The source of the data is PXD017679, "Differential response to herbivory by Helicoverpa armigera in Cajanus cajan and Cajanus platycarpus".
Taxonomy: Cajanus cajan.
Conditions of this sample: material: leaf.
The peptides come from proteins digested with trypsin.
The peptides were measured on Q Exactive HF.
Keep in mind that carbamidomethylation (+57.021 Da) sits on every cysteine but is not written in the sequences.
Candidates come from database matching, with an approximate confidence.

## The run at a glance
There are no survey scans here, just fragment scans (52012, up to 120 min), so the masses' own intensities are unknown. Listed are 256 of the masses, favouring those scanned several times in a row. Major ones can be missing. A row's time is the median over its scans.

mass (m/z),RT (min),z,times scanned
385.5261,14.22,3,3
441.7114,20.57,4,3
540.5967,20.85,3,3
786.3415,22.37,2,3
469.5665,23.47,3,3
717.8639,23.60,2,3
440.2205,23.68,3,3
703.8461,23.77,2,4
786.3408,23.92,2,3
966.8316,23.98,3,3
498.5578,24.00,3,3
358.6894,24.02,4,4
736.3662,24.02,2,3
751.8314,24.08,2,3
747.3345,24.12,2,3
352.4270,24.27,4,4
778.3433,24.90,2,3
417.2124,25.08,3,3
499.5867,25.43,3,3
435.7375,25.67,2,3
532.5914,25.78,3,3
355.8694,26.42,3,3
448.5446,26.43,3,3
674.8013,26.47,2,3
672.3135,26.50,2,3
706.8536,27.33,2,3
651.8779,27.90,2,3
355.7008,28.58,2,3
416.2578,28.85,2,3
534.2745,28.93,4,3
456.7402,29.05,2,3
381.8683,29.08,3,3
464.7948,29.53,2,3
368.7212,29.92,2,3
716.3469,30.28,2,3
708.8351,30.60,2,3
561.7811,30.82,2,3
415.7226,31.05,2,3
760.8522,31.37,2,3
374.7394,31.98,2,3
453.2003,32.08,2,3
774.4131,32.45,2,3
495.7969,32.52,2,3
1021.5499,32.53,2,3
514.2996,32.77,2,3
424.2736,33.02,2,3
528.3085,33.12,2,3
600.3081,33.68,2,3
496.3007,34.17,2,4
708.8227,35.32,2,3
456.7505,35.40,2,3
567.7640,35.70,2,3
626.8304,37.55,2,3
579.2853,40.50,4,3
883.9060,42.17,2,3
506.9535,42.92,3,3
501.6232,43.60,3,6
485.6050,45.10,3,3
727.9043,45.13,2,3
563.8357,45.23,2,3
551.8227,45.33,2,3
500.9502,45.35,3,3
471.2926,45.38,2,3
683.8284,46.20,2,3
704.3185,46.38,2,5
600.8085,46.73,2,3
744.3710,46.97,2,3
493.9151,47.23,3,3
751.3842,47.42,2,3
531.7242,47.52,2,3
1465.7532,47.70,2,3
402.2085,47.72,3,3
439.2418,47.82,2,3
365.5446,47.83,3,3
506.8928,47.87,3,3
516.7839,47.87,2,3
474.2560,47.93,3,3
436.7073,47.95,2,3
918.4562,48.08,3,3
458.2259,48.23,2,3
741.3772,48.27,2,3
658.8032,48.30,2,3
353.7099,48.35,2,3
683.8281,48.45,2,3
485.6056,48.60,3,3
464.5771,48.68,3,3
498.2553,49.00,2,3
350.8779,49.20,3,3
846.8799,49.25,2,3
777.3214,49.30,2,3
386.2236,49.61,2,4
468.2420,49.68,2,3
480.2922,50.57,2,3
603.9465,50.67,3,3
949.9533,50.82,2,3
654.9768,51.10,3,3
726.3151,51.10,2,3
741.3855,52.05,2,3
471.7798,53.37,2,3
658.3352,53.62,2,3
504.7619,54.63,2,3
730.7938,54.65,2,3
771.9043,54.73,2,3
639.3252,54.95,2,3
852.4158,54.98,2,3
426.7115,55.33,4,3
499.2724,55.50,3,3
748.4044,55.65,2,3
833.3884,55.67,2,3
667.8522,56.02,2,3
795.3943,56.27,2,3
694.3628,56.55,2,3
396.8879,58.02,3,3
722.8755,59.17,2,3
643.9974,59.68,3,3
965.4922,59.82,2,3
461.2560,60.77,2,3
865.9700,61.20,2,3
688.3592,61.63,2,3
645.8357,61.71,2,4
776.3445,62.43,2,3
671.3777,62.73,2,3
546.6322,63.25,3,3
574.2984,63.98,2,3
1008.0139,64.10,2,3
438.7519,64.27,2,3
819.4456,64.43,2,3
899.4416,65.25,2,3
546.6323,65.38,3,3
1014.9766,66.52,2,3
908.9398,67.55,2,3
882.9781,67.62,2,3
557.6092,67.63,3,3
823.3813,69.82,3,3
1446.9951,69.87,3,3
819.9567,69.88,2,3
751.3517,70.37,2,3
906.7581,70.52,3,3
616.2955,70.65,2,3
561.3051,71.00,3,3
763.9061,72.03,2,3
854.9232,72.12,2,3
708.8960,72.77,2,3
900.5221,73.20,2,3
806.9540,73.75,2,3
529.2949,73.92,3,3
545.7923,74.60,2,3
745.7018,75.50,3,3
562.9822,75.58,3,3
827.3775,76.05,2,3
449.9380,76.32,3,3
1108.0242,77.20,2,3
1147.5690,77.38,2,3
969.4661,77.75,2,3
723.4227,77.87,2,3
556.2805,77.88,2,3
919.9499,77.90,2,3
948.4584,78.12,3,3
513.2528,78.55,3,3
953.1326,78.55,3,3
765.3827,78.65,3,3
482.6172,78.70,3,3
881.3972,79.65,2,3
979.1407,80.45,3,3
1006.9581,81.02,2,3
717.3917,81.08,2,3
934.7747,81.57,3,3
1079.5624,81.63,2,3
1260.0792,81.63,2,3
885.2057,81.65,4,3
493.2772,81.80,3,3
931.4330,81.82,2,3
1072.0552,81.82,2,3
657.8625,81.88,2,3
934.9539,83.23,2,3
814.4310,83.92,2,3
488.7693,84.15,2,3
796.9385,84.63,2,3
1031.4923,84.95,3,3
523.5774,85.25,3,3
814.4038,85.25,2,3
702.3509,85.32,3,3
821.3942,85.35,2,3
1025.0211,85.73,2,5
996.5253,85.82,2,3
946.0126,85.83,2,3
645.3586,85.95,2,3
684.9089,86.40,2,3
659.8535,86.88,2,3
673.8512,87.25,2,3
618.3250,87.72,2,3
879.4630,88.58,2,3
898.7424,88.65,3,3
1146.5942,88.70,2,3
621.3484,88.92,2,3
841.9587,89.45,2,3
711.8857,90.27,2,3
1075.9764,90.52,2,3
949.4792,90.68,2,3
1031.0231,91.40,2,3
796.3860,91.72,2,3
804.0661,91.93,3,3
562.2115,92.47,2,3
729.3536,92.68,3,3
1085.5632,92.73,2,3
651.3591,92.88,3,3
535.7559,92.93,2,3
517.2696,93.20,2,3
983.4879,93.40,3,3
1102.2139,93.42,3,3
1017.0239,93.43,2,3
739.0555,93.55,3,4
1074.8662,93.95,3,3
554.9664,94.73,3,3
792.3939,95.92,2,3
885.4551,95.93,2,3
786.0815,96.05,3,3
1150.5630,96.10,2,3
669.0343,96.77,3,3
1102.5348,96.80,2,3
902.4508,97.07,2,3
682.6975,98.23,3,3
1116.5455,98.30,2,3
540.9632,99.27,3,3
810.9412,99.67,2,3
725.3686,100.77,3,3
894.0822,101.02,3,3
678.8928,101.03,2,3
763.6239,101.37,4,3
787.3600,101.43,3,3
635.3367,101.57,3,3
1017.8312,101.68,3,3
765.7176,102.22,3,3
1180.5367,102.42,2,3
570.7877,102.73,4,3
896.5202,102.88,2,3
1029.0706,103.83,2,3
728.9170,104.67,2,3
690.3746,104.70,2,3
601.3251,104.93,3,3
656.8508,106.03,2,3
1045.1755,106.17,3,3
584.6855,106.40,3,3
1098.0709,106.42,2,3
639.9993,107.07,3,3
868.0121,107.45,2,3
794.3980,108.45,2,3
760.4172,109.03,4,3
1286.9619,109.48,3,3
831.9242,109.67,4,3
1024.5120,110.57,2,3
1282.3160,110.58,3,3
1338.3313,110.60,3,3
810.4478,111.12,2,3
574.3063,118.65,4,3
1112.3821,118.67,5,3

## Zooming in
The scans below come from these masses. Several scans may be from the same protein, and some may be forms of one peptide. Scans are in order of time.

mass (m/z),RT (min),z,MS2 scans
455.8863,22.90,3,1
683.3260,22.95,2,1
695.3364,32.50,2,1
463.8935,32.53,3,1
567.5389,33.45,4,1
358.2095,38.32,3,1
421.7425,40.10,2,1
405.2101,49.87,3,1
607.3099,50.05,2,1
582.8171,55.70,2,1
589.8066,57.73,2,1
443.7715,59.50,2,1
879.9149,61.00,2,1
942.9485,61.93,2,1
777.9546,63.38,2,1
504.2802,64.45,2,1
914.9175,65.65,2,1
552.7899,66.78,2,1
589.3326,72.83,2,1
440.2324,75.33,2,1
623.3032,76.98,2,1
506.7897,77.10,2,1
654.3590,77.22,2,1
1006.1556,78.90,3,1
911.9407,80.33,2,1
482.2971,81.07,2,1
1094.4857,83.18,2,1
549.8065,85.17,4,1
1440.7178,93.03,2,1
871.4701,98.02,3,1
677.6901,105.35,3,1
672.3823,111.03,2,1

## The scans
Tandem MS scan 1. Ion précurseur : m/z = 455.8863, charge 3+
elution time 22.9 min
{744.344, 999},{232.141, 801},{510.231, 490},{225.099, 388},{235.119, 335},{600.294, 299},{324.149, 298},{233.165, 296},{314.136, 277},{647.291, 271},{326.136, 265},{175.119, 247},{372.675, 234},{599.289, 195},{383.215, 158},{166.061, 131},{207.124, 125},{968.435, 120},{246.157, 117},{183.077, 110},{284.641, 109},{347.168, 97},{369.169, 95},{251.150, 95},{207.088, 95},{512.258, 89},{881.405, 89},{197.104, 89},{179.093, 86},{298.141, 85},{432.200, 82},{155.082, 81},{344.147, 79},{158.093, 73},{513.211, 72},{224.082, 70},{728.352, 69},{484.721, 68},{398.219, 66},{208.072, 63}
What each peak is: y6 = 744.344, y2 = 232.141, y4 = 510.231, internal-HS = 225.099, internal-HP = 235.119, y5++ = 324.149, a2 = 233.165, y5 = 647.291, y1 = 175.119, y6++ = 372.675, internal-HP-CO = 207.124, y8 = 968.435, y3 = 347.168, y9+++ = 369.169, internal-LH = 251.150, internal-HS-H2O = 207.088, y7 = 881.405, internal-HS-CO = 197.104, y7-H2O++ = 432.200, y1-NH3 = 158.093, internal-PHYD = 513.211, y8++ = 484.721, b3 = 398.219
Top candidate: FLHSHPHYDGR
Posterior probability: 99%

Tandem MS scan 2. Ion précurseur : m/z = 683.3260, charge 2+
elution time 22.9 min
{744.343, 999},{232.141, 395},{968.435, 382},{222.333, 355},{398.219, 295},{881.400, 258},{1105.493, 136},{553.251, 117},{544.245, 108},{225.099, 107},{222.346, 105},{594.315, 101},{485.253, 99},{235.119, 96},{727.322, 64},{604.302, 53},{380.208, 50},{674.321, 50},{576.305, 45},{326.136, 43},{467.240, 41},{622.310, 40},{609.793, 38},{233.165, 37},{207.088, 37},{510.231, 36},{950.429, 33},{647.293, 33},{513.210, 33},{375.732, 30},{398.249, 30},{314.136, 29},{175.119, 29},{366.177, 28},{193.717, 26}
Same neutral mass as scan 1, at another charge and at about the same time. The peaks in common include that scan's b3, y1, y2, y4, y5, y6, y7 and y8.
What each peak is: y6 = 744.343, y2 = 232.141, y8 = 968.435, b3 = 398.219, y7 = 881.400, y9 = 1105.493, y9++ = 553.251, y9-H2O++ = 544.245, internal-HS = 225.099, a5 = 594.315, b4 = 485.253, internal-HP = 235.119, y6-NH3 = 727.322, b5-H2O = 604.302, b3-H2O = 380.208, precursor-H2O++ = 674.321, b4-H2O = 467.240, b5 = 622.310, y10++ = 609.793, a2 = 233.165, internal-HS-H2O = 207.088, y4 = 510.231, y8-H2O = 950.429, y5 = 647.293, internal-PHYD = 513.210, y1 = 175.119
Top candidate: FLHSHPHYDGR
Posterior probability: 99%

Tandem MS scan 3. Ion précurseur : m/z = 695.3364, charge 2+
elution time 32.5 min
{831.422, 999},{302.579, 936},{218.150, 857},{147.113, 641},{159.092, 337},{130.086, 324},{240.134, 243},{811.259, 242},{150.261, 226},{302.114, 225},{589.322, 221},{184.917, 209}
What each peak is: y7 = 831.422, y2 = 218.150, y1 = 147.113, immonium W = 159.092, y1-NH3 = 130.086, b2 = 302.114, y5 = 589.322
Top candidate: WDEKNQEEIAK
Posterior probability: 99%

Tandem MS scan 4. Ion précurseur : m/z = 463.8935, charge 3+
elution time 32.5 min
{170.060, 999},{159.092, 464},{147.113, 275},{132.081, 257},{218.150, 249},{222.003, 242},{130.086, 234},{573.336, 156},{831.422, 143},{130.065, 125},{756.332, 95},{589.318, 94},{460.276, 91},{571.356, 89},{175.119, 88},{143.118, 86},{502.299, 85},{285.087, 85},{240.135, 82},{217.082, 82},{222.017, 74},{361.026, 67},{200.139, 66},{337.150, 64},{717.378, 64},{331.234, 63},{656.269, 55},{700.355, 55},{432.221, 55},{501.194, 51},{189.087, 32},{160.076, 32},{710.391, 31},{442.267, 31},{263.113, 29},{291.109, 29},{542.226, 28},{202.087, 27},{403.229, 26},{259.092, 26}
Same neutral mass as scan 3, at another charge and at about the same time. The peaks in common include scan 3's y1, y2, y5 and y7.
What each peak is: immonium W = 159.092, y1 = 147.113, y2 = 218.150, y1-NH3 = 130.086, y7 = 831.422, y5 = 589.318, y4 = 460.276, y2-H2O = 200.139, b5++ = 337.150, y6 = 717.378, y3 = 331.234, b5-NH3 = 656.269, y6-NH3 = 700.355, internal-NQEE = 501.194, y4-H2O = 442.267, b4-NH3 = 542.226
Top candidate: WDEKNQEEIAK
Posterior probability: 99%

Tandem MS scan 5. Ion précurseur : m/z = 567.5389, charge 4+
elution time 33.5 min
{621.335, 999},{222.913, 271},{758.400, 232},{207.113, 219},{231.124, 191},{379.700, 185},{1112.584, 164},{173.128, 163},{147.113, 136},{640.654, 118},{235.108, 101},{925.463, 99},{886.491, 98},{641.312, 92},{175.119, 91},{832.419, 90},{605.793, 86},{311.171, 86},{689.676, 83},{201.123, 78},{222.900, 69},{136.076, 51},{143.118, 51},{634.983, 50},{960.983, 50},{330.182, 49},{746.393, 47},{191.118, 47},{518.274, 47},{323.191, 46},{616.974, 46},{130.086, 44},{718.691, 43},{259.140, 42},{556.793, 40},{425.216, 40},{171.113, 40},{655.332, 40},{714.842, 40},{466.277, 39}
What each peak is: y5 = 621.335, y6 = 758.400, internal-SF-CO = 207.113, y6++ = 379.700, y9 = 1112.584, a2 = 173.128, y17+++ = 640.654, internal-SF = 235.108, y7 = 886.491, y1 = 175.119, y14++ = 832.419, y5++ = 311.171, y18+++ = 689.676, b2 = 201.123, immonium Y = 136.076, b3-H2O = 330.182, y12++ = 746.393, y16+++ = 616.974, y19+++ = 718.691, y9++ = 556.793, y3 = 425.216
Top candidate: LSFAGQGDHKNPEKHPVSYR
Posterior probability: 99%

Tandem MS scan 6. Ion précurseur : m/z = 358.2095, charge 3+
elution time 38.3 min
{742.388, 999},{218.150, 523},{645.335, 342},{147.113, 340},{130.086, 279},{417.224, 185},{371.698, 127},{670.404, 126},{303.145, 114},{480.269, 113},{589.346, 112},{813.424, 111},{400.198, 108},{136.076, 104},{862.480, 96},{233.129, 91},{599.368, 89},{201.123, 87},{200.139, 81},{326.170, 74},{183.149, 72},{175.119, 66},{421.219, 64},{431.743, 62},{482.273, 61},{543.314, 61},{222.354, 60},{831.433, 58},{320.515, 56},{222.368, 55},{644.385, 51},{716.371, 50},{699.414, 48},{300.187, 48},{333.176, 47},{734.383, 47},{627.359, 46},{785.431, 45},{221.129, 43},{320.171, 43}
What each peak is: internal-PYRPID = 742.388, y2 = 218.150, y1 = 147.113, y1-NH3 = 130.086, internal-PYR = 417.224, y8++ = 480.269, immonium Y = 136.076, y7 = 862.480, a5 = 599.368, y2-NH3 = 201.123, y2-H2O = 200.139, internal-PID = 326.170, a2 = 183.149, y7++ = 431.743, internal-RPID = 482.273, y5 = 543.314, y8+++ = 320.515, y6 = 699.414, y3 = 333.176, b5 = 627.359
Top candidate: IPYRPIDAK
Posterior probability: 99%

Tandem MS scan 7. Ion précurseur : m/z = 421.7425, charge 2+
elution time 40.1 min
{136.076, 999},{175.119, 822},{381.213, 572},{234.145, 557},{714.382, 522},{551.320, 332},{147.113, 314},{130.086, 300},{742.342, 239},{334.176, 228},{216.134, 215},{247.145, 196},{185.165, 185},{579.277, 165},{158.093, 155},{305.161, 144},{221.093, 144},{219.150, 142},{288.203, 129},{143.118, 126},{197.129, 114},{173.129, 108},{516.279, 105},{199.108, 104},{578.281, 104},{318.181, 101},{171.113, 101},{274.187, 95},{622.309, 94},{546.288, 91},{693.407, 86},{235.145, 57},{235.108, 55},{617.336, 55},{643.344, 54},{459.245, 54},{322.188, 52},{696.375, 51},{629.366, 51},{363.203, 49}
What each peak is: immonium Y = 136.076, y3 = 381.213, y2 = 234.145, y6 = 714.382, y5 = 551.320, y1 = 147.113, y1-NH3 = 130.086, internal-YGI = 334.176, y2-H2O = 216.134, internal-YG = 221.093, internal-GI-CO = 143.118, internal-GIF = 318.181, internal-GI = 171.113, internal-FS = 235.108, b6 = 696.375, y3-H2O = 363.203
Top candidate: KYGIFSK
Posterior probability: 99%

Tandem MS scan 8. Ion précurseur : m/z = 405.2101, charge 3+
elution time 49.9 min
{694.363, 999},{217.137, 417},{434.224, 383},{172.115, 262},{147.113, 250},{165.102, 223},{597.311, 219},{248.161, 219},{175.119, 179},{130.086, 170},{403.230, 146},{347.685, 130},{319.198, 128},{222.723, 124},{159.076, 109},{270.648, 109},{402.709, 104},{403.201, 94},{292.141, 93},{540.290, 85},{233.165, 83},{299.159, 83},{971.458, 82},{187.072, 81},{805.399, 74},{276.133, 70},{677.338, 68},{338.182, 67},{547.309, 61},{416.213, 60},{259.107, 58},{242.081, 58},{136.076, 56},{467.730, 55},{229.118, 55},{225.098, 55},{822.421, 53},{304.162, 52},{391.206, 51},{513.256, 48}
What each peak is: y6 = 694.363, a2 = 217.137, y5 = 597.311, y1 = 175.119, y3 = 403.230, y6++ = 347.685, y4++ = 270.648, y7-H2O++ = 402.709, y7-NH3++ = 403.201, internal-PGH = 292.141, y4 = 540.290, y5++ = 299.159, y7-NH3 = 805.399, internal-FQ = 276.133, y6-NH3 = 677.338, internal-VE = 229.118, y7 = 822.421, y2 = 304.162, internal-PGHV = 391.206
Top candidate: MLFQPGHVER
Posterior probability: 99%

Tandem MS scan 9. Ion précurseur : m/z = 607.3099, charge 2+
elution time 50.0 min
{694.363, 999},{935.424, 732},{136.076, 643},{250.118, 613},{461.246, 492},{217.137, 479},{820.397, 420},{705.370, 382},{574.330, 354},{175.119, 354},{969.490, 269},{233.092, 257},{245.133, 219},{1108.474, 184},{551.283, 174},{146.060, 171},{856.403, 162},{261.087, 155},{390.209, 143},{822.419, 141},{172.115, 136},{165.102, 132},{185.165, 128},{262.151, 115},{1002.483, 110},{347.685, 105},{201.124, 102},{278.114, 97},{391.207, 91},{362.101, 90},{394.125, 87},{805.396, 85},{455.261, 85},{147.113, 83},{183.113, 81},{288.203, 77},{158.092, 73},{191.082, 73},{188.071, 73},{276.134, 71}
Same neutral mass as scan 8, in a different charge state and at about the same time. Shared peaks include that scan's y1, y6, y6++ and y7.
What each peak is: y6 = 694.363, a2 = 217.137, y1 = 175.119, y8 = 969.490, b2 = 245.133, y7 = 822.419, y6++ = 347.685, internal-PGHV = 391.207, y7-NH3 = 805.396, y1-NH3 = 158.092
Top candidate: MLFQPGHVER
Posterior probability: 90%
Probable second peptide in the scan: NYDDMLAQSR (2+, m/z 606.77): y2 = 262.151, b2 = 278.114, y3 = 390.209, y4 = 461.246, y5 = 574.330, y6 = 705.370, y7 = 820.397, y8 = 935.424

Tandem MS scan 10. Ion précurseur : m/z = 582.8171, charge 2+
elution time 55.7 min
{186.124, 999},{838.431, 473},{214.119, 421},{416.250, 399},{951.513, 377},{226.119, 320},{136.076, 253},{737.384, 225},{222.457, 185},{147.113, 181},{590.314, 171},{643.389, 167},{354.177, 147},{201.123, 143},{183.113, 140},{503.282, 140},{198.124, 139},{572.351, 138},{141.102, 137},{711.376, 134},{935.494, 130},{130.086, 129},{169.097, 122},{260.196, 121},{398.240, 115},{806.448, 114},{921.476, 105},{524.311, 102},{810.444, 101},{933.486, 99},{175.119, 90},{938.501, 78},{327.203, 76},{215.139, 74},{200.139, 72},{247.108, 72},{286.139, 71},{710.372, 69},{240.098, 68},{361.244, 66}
What each peak is: a2 = 186.124, y8 = 838.431, b2 = 214.119, y4 = 416.250, y9 = 951.513, y7 = 737.384, y1 = 147.113, y6 = 590.314, y2-NH3 = 201.123, y5 = 503.282, y1-NH3 = 130.086, y4-H2O = 398.240, b3 = 327.203, internal-IT = 215.139, y2-H2O = 200.139, internal-SPT = 286.139
Top candidate: NVITFSSPTAK
Posterior probability: 99%

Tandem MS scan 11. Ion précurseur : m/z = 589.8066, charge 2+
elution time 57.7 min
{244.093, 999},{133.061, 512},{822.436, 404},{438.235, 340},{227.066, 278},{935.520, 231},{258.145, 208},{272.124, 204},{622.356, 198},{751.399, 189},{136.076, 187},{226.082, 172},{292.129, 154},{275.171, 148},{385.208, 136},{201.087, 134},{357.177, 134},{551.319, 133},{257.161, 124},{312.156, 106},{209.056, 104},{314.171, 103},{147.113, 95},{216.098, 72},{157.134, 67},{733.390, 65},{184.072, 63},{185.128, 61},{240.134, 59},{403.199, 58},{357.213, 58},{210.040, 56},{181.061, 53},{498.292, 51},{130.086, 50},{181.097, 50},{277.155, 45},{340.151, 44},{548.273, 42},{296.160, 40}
What each peak is: b2 = 244.093, y7 = 822.436, y3 = 438.235, b2-NH3 = 227.066, y8 = 935.520, y2-NH3 = 258.145, internal-AEA = 272.124, y5 = 622.356, y6 = 751.399, immonium Y = 136.076, b2-H2O = 226.082, internal-YQ = 292.129, y2 = 275.171, internal-LAEA = 385.208, internal-AE = 201.087, b3 = 357.177, y4 = 551.319, y2-H2O = 257.161, internal-LAE = 314.171, y1 = 147.113, a2 = 216.098, internal-LA-CO = 157.134, y6-H2O = 733.390, internal-LA = 185.128, y1-NH3 = 130.086, internal-LY = 277.155, b3-NH3 = 340.151, internal-LAE-H2O = 296.160
Top candidate: DQLAEALYQK
Posterior probability: 99%

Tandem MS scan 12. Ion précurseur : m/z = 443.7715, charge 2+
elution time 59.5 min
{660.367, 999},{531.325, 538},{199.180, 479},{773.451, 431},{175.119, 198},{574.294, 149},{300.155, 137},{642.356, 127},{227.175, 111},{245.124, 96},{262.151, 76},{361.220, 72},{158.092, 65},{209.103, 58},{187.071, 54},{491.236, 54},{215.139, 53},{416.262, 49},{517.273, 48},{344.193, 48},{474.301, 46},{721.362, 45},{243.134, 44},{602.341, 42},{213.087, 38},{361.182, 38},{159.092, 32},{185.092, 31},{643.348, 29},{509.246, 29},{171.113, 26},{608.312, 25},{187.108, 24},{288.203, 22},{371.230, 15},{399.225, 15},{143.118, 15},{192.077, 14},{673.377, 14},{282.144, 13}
What each peak is: y6 = 660.367, y5 = 531.325, a2 = 199.180, y7 = 773.451, y1 = 175.119, internal-LEG = 300.155, y6-H2O = 642.356, b2 = 227.175, y2-NH3 = 245.124, y2 = 262.151, y3 = 361.220, y1-NH3 = 158.092, internal-EG = 187.071, internal-LE-CO = 215.139, y3-NH3 = 344.193, y4 = 474.301, internal-LE = 243.134, internal-GL = 171.113, internal-VS = 187.108, internal-EGLV = 399.225, internal-GL-CO = 143.118, internal-LEG-H2O = 282.144
Top candidate: ILEGLVSR
Posterior probability: 99%

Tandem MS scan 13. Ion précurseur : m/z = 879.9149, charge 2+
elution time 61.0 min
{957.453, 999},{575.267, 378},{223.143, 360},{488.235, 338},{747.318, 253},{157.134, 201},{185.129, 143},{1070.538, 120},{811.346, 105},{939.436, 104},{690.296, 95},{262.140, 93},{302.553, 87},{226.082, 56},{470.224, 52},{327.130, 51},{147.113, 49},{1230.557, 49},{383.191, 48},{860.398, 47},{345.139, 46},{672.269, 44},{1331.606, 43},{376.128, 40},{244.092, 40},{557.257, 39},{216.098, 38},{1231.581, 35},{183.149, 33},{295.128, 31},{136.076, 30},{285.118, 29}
What each peak is: y9 = 957.453, y5 = 575.267, y4 = 488.235, y7 = 747.318, a2 = 157.134, b2 = 185.129, y10 = 1070.538, y9-H2O = 939.436, y6 = 690.296, y2 = 262.140, internal-EN-H2O = 226.082, y4-H2O = 470.224, internal-ENT-H2O = 327.130, y1 = 147.113, y11 = 1230.557, internal-PIGD = 383.191, y8 = 860.398, internal-ENT = 345.139, b6-NH3 = 672.269, y12 = 1331.606, internal-NTC = 376.128, internal-EN = 244.092, y5-H2O = 557.257, internal-NT = 216.098
Top candidate: ALENTCIPIGDSPEDK
Posterior probability: 99%

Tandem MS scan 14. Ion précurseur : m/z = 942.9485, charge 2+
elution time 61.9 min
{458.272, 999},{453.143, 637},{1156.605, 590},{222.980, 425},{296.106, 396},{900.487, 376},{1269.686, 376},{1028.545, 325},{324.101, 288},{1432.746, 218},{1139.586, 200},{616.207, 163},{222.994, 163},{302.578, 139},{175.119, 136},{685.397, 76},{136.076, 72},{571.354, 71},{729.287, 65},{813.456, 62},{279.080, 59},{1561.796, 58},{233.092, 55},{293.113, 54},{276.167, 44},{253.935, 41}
What each peak is: y4 = 458.272, b3 = 453.143, y10 = 1156.605, a2 = 296.106, y8 = 900.487, y11 = 1269.686, y9 = 1028.545, b2 = 324.101, y12 = 1432.746, y10-NH3 = 1139.586, b4 = 616.207, y1 = 175.119, y6 = 685.397, immonium Y = 136.076, y5 = 571.354, b5 = 729.287, y7 = 813.456, y13 = 1561.796, internal-YE = 293.113
Top candidate: CYEYIQQSQNIPSVR
Posterior probability: 99%

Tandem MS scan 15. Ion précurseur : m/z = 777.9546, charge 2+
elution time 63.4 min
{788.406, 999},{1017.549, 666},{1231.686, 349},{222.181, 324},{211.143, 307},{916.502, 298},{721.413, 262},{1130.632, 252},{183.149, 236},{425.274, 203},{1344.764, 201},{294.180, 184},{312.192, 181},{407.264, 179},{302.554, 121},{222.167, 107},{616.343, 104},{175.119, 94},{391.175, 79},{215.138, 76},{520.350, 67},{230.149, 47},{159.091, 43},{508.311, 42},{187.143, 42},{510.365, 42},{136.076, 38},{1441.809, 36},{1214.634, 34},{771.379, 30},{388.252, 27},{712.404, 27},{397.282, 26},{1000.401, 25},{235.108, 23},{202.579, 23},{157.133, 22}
What each peak is: y7 = 788.406, y9 = 1017.549, y11 = 1231.686, b2 = 211.143, y8 = 916.502, y13++ = 721.413, y10 = 1130.632, a2 = 183.149, b4 = 425.274, y12 = 1344.764, internal-PIT-H2O = 294.180, internal-PIT = 312.192, b4-H2O = 407.264, y11++ = 616.343, y1 = 175.119, internal-IT = 215.138, b5-H2O = 520.350, internal-TK = 230.149, internal-IT-CO = 187.143, y13 = 1441.809, y7-NH3 = 771.379, y13-H2O++ = 712.404, a4 = 397.282
Top candidate: IPITITKPMAVTNR
Posterior probability: 99%

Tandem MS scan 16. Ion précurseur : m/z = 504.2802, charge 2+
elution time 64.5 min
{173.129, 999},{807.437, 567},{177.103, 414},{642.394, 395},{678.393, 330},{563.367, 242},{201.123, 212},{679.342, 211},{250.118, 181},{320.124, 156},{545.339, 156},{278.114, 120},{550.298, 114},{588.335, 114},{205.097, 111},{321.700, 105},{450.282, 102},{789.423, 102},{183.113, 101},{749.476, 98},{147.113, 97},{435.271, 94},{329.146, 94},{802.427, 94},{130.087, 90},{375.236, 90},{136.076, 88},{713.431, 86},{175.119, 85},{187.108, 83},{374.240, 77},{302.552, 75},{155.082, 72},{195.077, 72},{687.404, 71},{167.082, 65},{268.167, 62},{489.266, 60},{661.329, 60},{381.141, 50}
What each peak is: a2 = 173.129, y6 = 807.437, y5 = 678.393, y4 = 563.367, b2 = 201.123, y3 = 450.282, y6-H2O = 789.423, b2-H2O = 183.113, y1 = 147.113, y1-NH3 = 130.087
Top candidate: SLEDIFRK
Posterior probability: 95%
Probable second peptide in the scan: GFDVVDNIK (2+, m/z 503.76): b2 = 205.097, b3 = 320.124, y3 = 374.240, y4 = 489.266, y5 = 588.335, y6 = 687.404, y7 = 802.427

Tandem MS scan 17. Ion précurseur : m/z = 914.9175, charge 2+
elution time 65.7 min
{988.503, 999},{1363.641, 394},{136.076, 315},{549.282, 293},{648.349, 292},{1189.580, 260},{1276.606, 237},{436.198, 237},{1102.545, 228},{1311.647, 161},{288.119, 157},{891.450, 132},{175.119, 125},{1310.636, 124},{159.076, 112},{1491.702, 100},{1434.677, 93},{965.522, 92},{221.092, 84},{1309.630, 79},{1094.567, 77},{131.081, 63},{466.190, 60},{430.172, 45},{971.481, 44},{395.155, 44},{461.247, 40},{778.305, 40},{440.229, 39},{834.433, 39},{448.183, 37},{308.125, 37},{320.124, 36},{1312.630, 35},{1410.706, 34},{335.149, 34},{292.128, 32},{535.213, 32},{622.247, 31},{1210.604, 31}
What each peak is: y8 = 988.503, y12 = 1363.641, immonium Y = 136.076, y4 = 549.282, y5 = 648.349, y10 = 1189.580, y11 = 1276.606, y3 = 436.198, y9 = 1102.545, y7 = 891.450, y1 = 175.119, internal-AS = 159.076, y14 = 1491.702, y13 = 1434.677, internal-YG = 221.092, internal-AS-CO = 131.081, b5 = 466.190, y8-NH3 = 971.481, b4 = 395.155, internal-PGWV = 440.229, y6 = 834.433, b5-H2O = 448.183, internal-SYG = 308.125, b3-H2O = 320.124, y2 = 335.149, internal-YGA = 292.128, b6-H2O = 535.213, b7-H2O = 622.247
Top candidate: SSYGASSSNPGWVITCR
Posterior probability: 99%

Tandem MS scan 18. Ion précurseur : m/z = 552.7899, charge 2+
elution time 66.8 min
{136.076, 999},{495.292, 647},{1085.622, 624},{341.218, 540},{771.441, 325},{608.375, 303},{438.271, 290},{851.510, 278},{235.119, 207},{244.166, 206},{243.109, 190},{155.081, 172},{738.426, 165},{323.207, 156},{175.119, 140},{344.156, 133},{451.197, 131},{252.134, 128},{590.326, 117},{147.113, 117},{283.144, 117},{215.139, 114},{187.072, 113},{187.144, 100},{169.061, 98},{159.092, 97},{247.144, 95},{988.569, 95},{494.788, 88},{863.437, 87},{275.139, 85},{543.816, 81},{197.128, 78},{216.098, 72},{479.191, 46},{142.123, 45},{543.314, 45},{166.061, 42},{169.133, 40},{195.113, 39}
What each peak is: immonium Y = 136.076, y5 = 495.292, y3 = 341.218, y7 = 771.441, y6 = 608.375, y4 = 438.271, y2 = 244.166, internal-GP = 155.081, y3-H2O = 323.207, internal-GPP = 252.134, y1 = 147.113, b2 = 187.072, b2-H2O = 169.061, b4-H2O = 479.191, internal-PP = 195.113
Top candidate: EGFYLGPPPK
Posterior probability: 99%

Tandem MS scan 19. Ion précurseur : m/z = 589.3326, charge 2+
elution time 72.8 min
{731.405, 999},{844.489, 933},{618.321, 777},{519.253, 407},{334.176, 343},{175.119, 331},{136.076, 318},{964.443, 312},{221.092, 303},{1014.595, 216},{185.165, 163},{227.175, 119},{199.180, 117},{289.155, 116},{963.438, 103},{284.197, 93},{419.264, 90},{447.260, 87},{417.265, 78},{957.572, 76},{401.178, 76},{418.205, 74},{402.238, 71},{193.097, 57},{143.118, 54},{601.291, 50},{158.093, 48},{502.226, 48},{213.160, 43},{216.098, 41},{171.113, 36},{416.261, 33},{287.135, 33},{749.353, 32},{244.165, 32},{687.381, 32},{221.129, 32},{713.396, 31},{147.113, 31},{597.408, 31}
What each peak is: y6 = 731.405, y7 = 844.489, y5 = 618.321, y4 = 519.253, b3 = 334.176, y1 = 175.119, immonium Y = 136.076, b2 = 221.092, y9 = 1014.595, internal-LV-CO = 185.165, internal-IL = 227.175, internal-IL-CO = 199.180, internal-GIL = 284.197, a4 = 419.264, b4 = 447.260, y8 = 957.572, y3-NH3 = 401.178, y3 = 418.205, a2 = 193.097, internal-GI-CO = 143.118, y5-NH3 = 601.291, y1-NH3 = 158.093, y4-NH3 = 502.226, internal-LV = 213.160, internal-TN = 216.098, internal-GI = 171.113, y2-NH3 = 287.135, y6-H2O = 713.396
Top candidate: YGILLVTNER
Posterior probability: 99%

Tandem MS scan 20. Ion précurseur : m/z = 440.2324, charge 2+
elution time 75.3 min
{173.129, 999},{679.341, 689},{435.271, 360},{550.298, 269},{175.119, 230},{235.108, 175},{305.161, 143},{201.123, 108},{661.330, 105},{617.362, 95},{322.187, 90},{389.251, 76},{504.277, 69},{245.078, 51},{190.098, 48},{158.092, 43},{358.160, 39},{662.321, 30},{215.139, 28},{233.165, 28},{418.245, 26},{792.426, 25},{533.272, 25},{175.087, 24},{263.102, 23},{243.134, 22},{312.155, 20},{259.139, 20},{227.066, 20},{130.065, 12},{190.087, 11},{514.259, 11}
Against scan 16, the neutral mass is about 128.10 Da lighter. The peaks in common include scan 16's b2. Shifted by that mass: scan 16's y3 to 322.187 (y2 here), y4 to 435.271 (y3 here), y5 to 550.298 (y4 here), y6 to 679.341 (y5 here).
What each peak is: a2 = 173.129, y5 = 679.341, y3 = 435.271, y4 = 550.298, y1 = 175.119, y2-NH3 = 305.161, b2 = 201.123, y5-H2O = 661.330, y2 = 322.187, internal-ED = 245.078, y1-NH3 = 158.092, internal-LED = 358.160, y5-NH3 = 662.321, internal-LE-CO = 215.139, y3-NH3 = 418.245, y6 = 792.426, y4-NH3 = 533.272, internal-LE = 243.134, b3-H2O = 312.155, internal-ED-H2O = 227.066
Top candidate: SLEDIFR
Posterior probability: 99%

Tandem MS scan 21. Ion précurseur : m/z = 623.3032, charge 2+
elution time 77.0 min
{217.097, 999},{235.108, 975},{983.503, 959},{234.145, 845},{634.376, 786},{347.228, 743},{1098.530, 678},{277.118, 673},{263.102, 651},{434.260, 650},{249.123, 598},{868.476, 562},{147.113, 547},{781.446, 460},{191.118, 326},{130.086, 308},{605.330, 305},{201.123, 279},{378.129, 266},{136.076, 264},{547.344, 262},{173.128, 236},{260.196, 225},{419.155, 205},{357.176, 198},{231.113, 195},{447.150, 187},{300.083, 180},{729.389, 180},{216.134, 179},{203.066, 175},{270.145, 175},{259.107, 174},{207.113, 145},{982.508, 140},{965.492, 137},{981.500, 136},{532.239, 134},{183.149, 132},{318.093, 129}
What each peak is: a2 = 235.108, y9 = 983.503, y6 = 634.376, y3 = 347.228, y10 = 1098.530, b2 = 263.102, y4 = 434.260, y8 = 868.476, y1 = 147.113, y7 = 781.446, y1-NH3 = 130.086, internal-SL = 201.123, b3 = 378.129, y5 = 547.344, internal-SL-CO = 173.128, y2 = 260.196, b4-H2O = 447.150, internal-DDS-H2O = 300.083, internal-DS = 203.066, y9-H2O = 965.492, internal-DDS = 318.093
Top candidate: FDDSFSLSSIK
Posterior probability: 99%

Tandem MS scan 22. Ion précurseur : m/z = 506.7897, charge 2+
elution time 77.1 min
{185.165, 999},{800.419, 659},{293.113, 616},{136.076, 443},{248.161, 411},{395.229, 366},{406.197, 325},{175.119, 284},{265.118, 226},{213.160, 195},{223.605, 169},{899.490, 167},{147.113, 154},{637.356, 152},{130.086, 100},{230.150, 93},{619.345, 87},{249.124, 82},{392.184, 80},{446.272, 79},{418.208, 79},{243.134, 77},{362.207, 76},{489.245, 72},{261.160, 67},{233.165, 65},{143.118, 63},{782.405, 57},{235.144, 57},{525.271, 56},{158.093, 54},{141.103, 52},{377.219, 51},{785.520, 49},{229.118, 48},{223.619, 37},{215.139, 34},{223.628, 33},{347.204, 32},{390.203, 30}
What each peak is: a2 = 185.165, y6 = 800.419, internal-YE = 293.113, immonium Y = 136.076, y2 = 248.161, y3 = 395.229, internal-YEL = 406.197, internal-YE-CO = 265.118, b2 = 213.160, y7 = 899.490, y1 = 147.113, y5 = 637.356, y1-NH3 = 130.086, y2-H2O = 230.150, y5-H2O = 619.345, internal-FT = 249.124, internal-VYE = 392.184, internal-EL = 243.134, internal-LFT = 362.207, internal-LF = 261.160, internal-LF-CO = 233.165, y6-H2O = 782.405, y3-H2O = 377.219, internal-EL-CO = 215.139, internal-ELF = 390.203
Top candidate: LVYELFTK
Posterior probability: 99%

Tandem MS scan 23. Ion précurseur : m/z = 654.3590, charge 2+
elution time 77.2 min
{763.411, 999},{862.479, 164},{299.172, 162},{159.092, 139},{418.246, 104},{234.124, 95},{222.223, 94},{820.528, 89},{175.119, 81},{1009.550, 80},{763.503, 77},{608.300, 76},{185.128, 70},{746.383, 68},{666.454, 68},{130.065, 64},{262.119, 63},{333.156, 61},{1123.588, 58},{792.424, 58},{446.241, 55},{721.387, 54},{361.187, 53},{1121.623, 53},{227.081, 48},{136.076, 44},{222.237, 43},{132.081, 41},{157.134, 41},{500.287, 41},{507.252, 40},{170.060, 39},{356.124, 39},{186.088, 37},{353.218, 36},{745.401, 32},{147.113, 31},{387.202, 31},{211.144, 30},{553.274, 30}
What each peak is: y6 = 763.411, y7 = 862.479, b3 = 299.172, a4 = 418.246, internal-NF-CO = 234.124, y1 = 175.119, y8 = 1009.550, b2 = 185.128, y6-NH3 = 746.383, internal-NF = 262.119, internal-ANF = 333.156, y9 = 1123.588, b4 = 446.241, internal-NFV = 361.187, immonium Y = 136.076, a2 = 157.134, internal-AN = 186.088, y6-H2O = 745.401, internal-PL = 211.144, y4 = 553.274
Top candidate: LANFVPLTNYR
Posterior probability: 99%

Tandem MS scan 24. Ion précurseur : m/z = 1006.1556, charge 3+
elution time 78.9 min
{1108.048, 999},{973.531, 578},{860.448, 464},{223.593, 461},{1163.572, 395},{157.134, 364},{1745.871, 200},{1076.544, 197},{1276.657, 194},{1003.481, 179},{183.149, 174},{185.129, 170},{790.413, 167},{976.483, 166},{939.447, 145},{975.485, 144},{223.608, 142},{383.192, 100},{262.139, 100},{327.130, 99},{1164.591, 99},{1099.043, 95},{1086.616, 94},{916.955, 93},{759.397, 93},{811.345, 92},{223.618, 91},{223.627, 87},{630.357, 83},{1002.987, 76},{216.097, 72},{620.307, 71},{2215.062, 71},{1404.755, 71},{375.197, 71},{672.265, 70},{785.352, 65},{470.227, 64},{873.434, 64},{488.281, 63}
Compared with scan 13, this peptide measures about 1257.63 Da heavier. The peaks in common include that scan's b2 and y2. Shifted by that mass: that scan's y1 to 1404.755 (y13 here), y4 to 1745.871 (y16 here).
What each peak is: y21++ = 1108.048, y11 = 1163.572, a2 = 157.134, y16 = 1745.871, y10 = 1076.544, y12 = 1276.657, y19++ 13C = 1003.481, b2 = 185.129, y7 = 790.413, y9 13C = 976.483, y9 = 975.485, internal-PIGD = 383.192, y2 = 262.139, y22++ = 1164.591, y21-H2O++ = 1099.043, y17++ = 916.955, y19++ = 1002.987, internal-NT = 216.097, y5 = 620.307, y13 = 1404.755, b6-NH3 = 672.265, b7-NH3 = 785.352, internal-PEDK = 470.227, y16++ = 873.434
Top candidate: ALENTCIPIGDSPEDKLSTGQGLMQVDK
Posterior probability: 99%

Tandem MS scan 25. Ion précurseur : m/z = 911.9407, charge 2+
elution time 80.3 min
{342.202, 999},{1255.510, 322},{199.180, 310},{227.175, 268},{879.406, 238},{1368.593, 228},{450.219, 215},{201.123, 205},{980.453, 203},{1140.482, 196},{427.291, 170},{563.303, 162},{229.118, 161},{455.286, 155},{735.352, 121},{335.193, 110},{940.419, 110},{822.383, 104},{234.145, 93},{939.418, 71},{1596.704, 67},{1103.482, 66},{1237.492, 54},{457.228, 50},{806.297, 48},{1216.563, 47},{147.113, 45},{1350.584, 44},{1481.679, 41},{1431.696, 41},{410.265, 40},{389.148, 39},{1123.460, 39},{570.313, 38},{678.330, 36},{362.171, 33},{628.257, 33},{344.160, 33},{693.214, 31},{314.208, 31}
What each peak is: b3 = 342.202, y12 = 1255.510, a2 = 199.180, b2 = 227.175, y9 = 879.406, y13 = 1368.593, y4 = 450.219, internal-LD-CO = 201.123, y10 = 980.453, y11 = 1140.482, a4 = 427.291, y5 = 563.303, internal-LD = 229.118, b4 = 455.286, y7 = 735.352, y3 = 335.193, y8 = 822.383, y2 = 234.145, y15 = 1596.704, y12-H2O = 1237.492, internal-DILD = 457.228, y1 = 147.113, y13-H2O = 1350.584, y14 = 1481.679, internal-LDC = 389.148, y11-NH3 = 1123.460, y6 = 678.330, y12++ = 628.257, a3 = 314.208
Top candidate: ILDILDCTGSGDIDTSK
Posterior probability: 99%

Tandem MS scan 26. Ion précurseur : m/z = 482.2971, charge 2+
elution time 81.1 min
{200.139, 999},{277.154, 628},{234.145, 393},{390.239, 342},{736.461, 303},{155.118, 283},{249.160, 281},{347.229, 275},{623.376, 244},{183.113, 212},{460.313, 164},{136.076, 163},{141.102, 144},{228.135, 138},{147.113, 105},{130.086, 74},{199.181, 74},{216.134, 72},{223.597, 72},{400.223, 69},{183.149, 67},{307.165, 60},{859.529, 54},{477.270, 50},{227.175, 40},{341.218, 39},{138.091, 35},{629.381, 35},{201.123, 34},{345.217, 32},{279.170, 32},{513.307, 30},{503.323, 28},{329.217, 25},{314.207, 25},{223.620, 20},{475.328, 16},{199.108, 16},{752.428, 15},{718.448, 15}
What each peak is: a2 = 200.139, internal-LY = 277.154, y2 = 234.145, internal-ILY = 390.239, y6 = 736.461, internal-LY-CO = 249.160, y3 = 347.229, y5 = 623.376, internal-IS-H2O = 183.113, y4 = 460.313, immonium Y = 136.076, b2 = 228.135, y1 = 147.113, y1-NH3 = 130.086, internal-IL-CO = 199.181, y2-H2O = 216.134, internal-YLIS = 477.270, internal-IL = 227.175, b3 = 341.218, internal-IS = 201.123, internal-ILYL = 503.323, y3-H2O = 329.217, internal-LIS = 314.207, y6-H2O = 718.448
Top candidate: NILYLISK
Posterior probability: 99%

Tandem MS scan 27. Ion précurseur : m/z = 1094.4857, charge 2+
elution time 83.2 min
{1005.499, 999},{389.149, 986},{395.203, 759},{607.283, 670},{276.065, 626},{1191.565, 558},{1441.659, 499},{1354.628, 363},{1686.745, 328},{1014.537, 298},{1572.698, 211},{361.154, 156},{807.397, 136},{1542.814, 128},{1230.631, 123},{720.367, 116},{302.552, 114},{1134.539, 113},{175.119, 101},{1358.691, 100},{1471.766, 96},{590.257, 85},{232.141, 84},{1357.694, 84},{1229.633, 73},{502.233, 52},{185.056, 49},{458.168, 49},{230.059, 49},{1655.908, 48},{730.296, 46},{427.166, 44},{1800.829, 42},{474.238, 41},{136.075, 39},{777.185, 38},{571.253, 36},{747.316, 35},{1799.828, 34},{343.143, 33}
What each peak is: y9 = 1005.499, b3 = 389.149, y3 = 395.203, y5 = 607.283, b2 = 276.065, y11 = 1191.565, y13 = 1441.659, y12 = 1354.628, y15 = 1686.745, y14 = 1572.698, a3 = 361.154, y7 = 807.397, y6 = 720.367, y10 = 1134.539, y1 = 175.119, y5-NH3 = 590.257, y2 = 232.141, b4 = 502.233, b6-NH3 = 730.296, y16 13C = 1800.829, a4 = 474.238, immonium Y = 136.075, b6 = 747.316, y16 = 1799.828
Top candidate: CDLINMSYGEPTSLPDYGR
Posterior probability: 99%

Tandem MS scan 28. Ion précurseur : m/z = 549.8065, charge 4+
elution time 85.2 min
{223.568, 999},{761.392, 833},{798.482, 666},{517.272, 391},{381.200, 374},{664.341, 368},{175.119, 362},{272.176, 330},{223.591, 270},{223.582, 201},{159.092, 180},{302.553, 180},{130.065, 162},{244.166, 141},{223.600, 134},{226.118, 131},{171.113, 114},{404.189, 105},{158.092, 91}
What each peak is: y6 = 761.392, y4 = 517.272, y6++ = 381.200, y5 = 664.341, y1 = 175.119, internal-PQ = 226.118, y3 = 404.189, y1-NH3 = 158.092
Top candidate: IKLEDGAEIKPQIPFLNDR
Posterior probability: 90%

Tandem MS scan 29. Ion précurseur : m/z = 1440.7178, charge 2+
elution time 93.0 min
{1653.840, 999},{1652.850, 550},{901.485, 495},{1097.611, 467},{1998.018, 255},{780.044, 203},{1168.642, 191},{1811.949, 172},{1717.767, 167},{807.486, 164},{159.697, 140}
What each peak is: y15 13C = 1653.840, y15 = 1652.850, y7 = 901.485, y9 = 1097.611, y10 = 1168.642
Top candidate: GPTADGDLGVSVSAPGCAVAPVPTWTLQR selected as M+1
Posterior probability: 60%

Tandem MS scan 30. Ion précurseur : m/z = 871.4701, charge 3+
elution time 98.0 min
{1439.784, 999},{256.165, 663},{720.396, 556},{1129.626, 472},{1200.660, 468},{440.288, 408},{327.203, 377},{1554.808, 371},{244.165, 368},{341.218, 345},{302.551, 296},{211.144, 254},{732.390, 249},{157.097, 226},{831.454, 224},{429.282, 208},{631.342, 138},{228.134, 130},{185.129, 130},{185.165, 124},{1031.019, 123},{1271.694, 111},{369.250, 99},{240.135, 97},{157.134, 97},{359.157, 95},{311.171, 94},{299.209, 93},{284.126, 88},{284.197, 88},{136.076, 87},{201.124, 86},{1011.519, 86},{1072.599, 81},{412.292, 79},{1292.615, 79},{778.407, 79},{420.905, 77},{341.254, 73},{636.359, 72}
What each peak is: y15 = 1439.784, b3 = 256.165, y15++ = 720.396, y11 = 1129.626, y12 = 1200.660, b5 = 440.288, y16 = 1554.808, y2 = 244.165, internal-LQV = 341.218, y7 = 732.390, b2 = 157.097, y8 = 831.454, y4 = 429.282, y6 = 631.342, internal-QV = 228.134, internal-IA = 185.129, y13 = 1271.694, b4 = 369.250, internal-PAA = 240.135, internal-IA-CO = 157.134, internal-DSGV = 359.157, internal-PAAA = 311.171, internal-DPA = 284.126, internal-VIA = 284.197, internal-VT = 201.124, y10 = 1072.599, a5 = 412.292, a4 = 341.254
Top candidate: GVVIAIFDSGVDPAAAGLQVTSDGKPK
Posterior probability: 99%

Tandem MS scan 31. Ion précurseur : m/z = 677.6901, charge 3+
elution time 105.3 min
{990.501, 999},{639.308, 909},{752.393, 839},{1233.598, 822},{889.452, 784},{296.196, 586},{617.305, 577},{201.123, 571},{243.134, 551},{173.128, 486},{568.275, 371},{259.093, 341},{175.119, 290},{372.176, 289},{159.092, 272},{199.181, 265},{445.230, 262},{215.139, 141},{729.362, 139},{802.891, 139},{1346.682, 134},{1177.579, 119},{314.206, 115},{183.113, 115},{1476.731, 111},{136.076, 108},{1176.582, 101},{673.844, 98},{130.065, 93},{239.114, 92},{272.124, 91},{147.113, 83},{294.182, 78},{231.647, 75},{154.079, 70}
What each peak is: y8 = 990.501, y5 = 639.308, y6 = 752.393, y10 = 1233.598, y7 = 889.452, b3-H2O = 296.196, y10++ = 617.305, b2 = 201.123, internal-LE = 243.134, a2 = 173.128, y4 = 568.275, internal-EE = 259.093, y1 = 175.119, internal-LEE = 372.176, immonium W = 159.092, y7++ = 445.230, internal-LE-CO = 215.139, y12-H2O++ = 729.362, y13++ = 802.891, y11 = 1346.682, y9 13C = 1177.579, b3 = 314.206, b2-H2O = 183.113, immonium Y = 136.076, y9 = 1176.582, y11++ = 673.844, internal-TH = 239.114
Top candidate: LSLLEEIGWTHLATYER
Posterior probability: 99%

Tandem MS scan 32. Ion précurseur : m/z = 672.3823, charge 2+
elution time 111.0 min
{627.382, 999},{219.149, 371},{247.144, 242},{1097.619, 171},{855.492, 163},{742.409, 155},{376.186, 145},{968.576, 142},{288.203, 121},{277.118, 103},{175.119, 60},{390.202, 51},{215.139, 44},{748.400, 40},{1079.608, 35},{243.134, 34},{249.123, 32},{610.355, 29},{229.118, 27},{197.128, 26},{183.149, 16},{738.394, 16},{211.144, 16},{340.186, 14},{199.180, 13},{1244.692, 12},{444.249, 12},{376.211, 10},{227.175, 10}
What each peak is: y5 = 627.382, a2 = 219.149, b2 = 247.144, y9 = 1097.619, y7 = 855.492, y6 = 742.409, b3 = 376.186, y8 = 968.576, y2 = 288.203, internal-FE = 277.118, y1 = 175.119, internal-FEL = 390.202, internal-EL-CO = 215.139, y9-H2O = 1079.608, internal-EL = 243.134, internal-FE-CO = 249.123, y5-NH3 = 610.355, internal-LD = 229.118, internal-PL-CO = 183.149, internal-PL = 211.144, internal-PLE = 340.186, internal-LL-CO = 199.180, y10 = 1244.692, internal-LL = 227.175
Top candidate: VFELLDPLELR
Posterior probability: 99%

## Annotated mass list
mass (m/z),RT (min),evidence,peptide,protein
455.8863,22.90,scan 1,FLHSHPHYDGR,Tripeptidyl-peptidase 2 (A0A151U676)
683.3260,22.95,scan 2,FLHSHPHYDGR,Tripeptidyl-peptidase 2 (A0A151U676)
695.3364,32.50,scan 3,WDEKNQEEIAK,Tripeptidyl-peptidase 2 (A0A151U676)
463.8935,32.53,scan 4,WDEKNQEEIAK,Tripeptidyl-peptidase 2 (A0A151U676)
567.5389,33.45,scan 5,LSFAGQGDHKNPEKHPVSYR,Tripeptidyl-peptidase 2 (A0A151U676)
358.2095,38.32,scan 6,IPYRPIDAK,Tripeptidyl-peptidase 2 (A0A151U676)
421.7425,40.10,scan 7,KYGIFSK,Tripeptidyl-peptidase 2 (A0A151U676)
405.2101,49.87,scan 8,MLFQPGHVER,Tripeptidyl-peptidase 2 (A0A151U676)
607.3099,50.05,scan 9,MLFQPGHVER,Tripeptidyl-peptidase 2 (A0A151U676)
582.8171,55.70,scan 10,NVITFSSPTAK,Tripeptidyl-peptidase 2 (A0A151U676)
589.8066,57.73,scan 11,DQLAEALYQK,Tripeptidyl-peptidase 2 (A0A151U676)
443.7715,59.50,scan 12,ILEGLVSR,Tripeptidyl-peptidase 2 (A0A151U676)
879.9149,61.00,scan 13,ALENTCIPIGDSPEDK,Tripeptidyl-peptidase 2 (A0A151U676)
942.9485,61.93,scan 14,CYEYIQQSQNIPSVR,Tripeptidyl-peptidase 2 (A0A151U676)
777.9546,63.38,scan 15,IPITITKPMAVTNR,Tripeptidyl-peptidase 2 (A0A151U676)
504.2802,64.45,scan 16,SLEDIFRK,H(+)-transporting two-sector ATPase (A0A151UEJ2)
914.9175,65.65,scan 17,SSYGASSSNPGWVITCR,H(+)-transporting two-sector ATPase (A0A151UEJ2)
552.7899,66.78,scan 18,EGFYLGPPPK,Tripeptidyl-peptidase 2 (A0A151U676)
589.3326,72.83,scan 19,YGILLVTNER,Tripeptidyl-peptidase 2 (A0A151U676)
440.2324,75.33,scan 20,SLEDIFR,H(+)-transporting two-sector ATPase (A0A151UEJ2)
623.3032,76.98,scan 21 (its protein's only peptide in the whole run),FDDSFSLSSIK,Aquaporin TIP2-1 (A0A151SHD4) (rests on one peptide)
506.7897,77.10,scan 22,LVYELFTK,Tripeptidyl-peptidase 2 (A0A151U676)
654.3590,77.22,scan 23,LANFVPLTNYR,Tripeptidyl-peptidase 2 (A0A151U676)
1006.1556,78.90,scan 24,ALENTCIPIGDSPEDKLSTGQGLMQVDK,Tripeptidyl-peptidase 2 (A0A151U676)
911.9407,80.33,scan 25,ILDILDCTGSGDIDTSK,Tripeptidyl-peptidase 2 (A0A151U676)
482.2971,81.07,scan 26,NILYLISK,H(+)-transporting two-sector ATPase (A0A151UEJ2)
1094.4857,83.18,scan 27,CDLINMSYGEPTSLPDYGR,Tripeptidyl-peptidase 2 (A0A151U676)
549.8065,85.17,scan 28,IKLEDGAEIKPQIPFLNDR,Tripeptidyl-peptidase 2 (A0A151U676)
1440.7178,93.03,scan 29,GPTADGDLGVSVSAPGCAVAPVPTWTLQR selected as M+1 (uncertain),"Tripeptidyl-peptidase 2 (A0A151U676), if the peptide is right"
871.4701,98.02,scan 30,GVVIAIFDSGVDPAAAGLQVTSDGKPK,Tripeptidyl-peptidase 2 (A0A151U676)
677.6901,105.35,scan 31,LSLLEEIGWTHLATYER,Tripeptidyl-peptidase 2 (A0A151U676)
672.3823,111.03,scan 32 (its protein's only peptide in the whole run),VFELLDPLELR,Nucleoporin SEH1 (A0A151TK15) (rests on one peptide)

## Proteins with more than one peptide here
- Scans 1, 2, 3, 4, 5, 6, 7, 8, 9, 10, 11, 12, 13, 14, 15, 18, 19, 22, 23, 24, 25, 27, 28, 30 and 31: 22 peptides of Tripeptidyl-peptidase 2 (KK1_007482, A0A151U676). These scans cover residues 50-104, 141-148, 162-172, 249-259, 263-269, 353-371, 513-555, 671-684, 693-702, 747-757, 838-846, 872-890, 991-1000, 1022-1041, 1118-1125, 1181-1190, 1255-1264 and 1296-1312 of its 1326 residues. Scan 29 may belong here too.
- Scans 16, 17, 20 and 26: 4 peptides of H(+)-transporting two-sector ATPase (KK1_048130, A0A151UEJ2). These scans cover residues 62-69 and 119-143 of its 160 residues.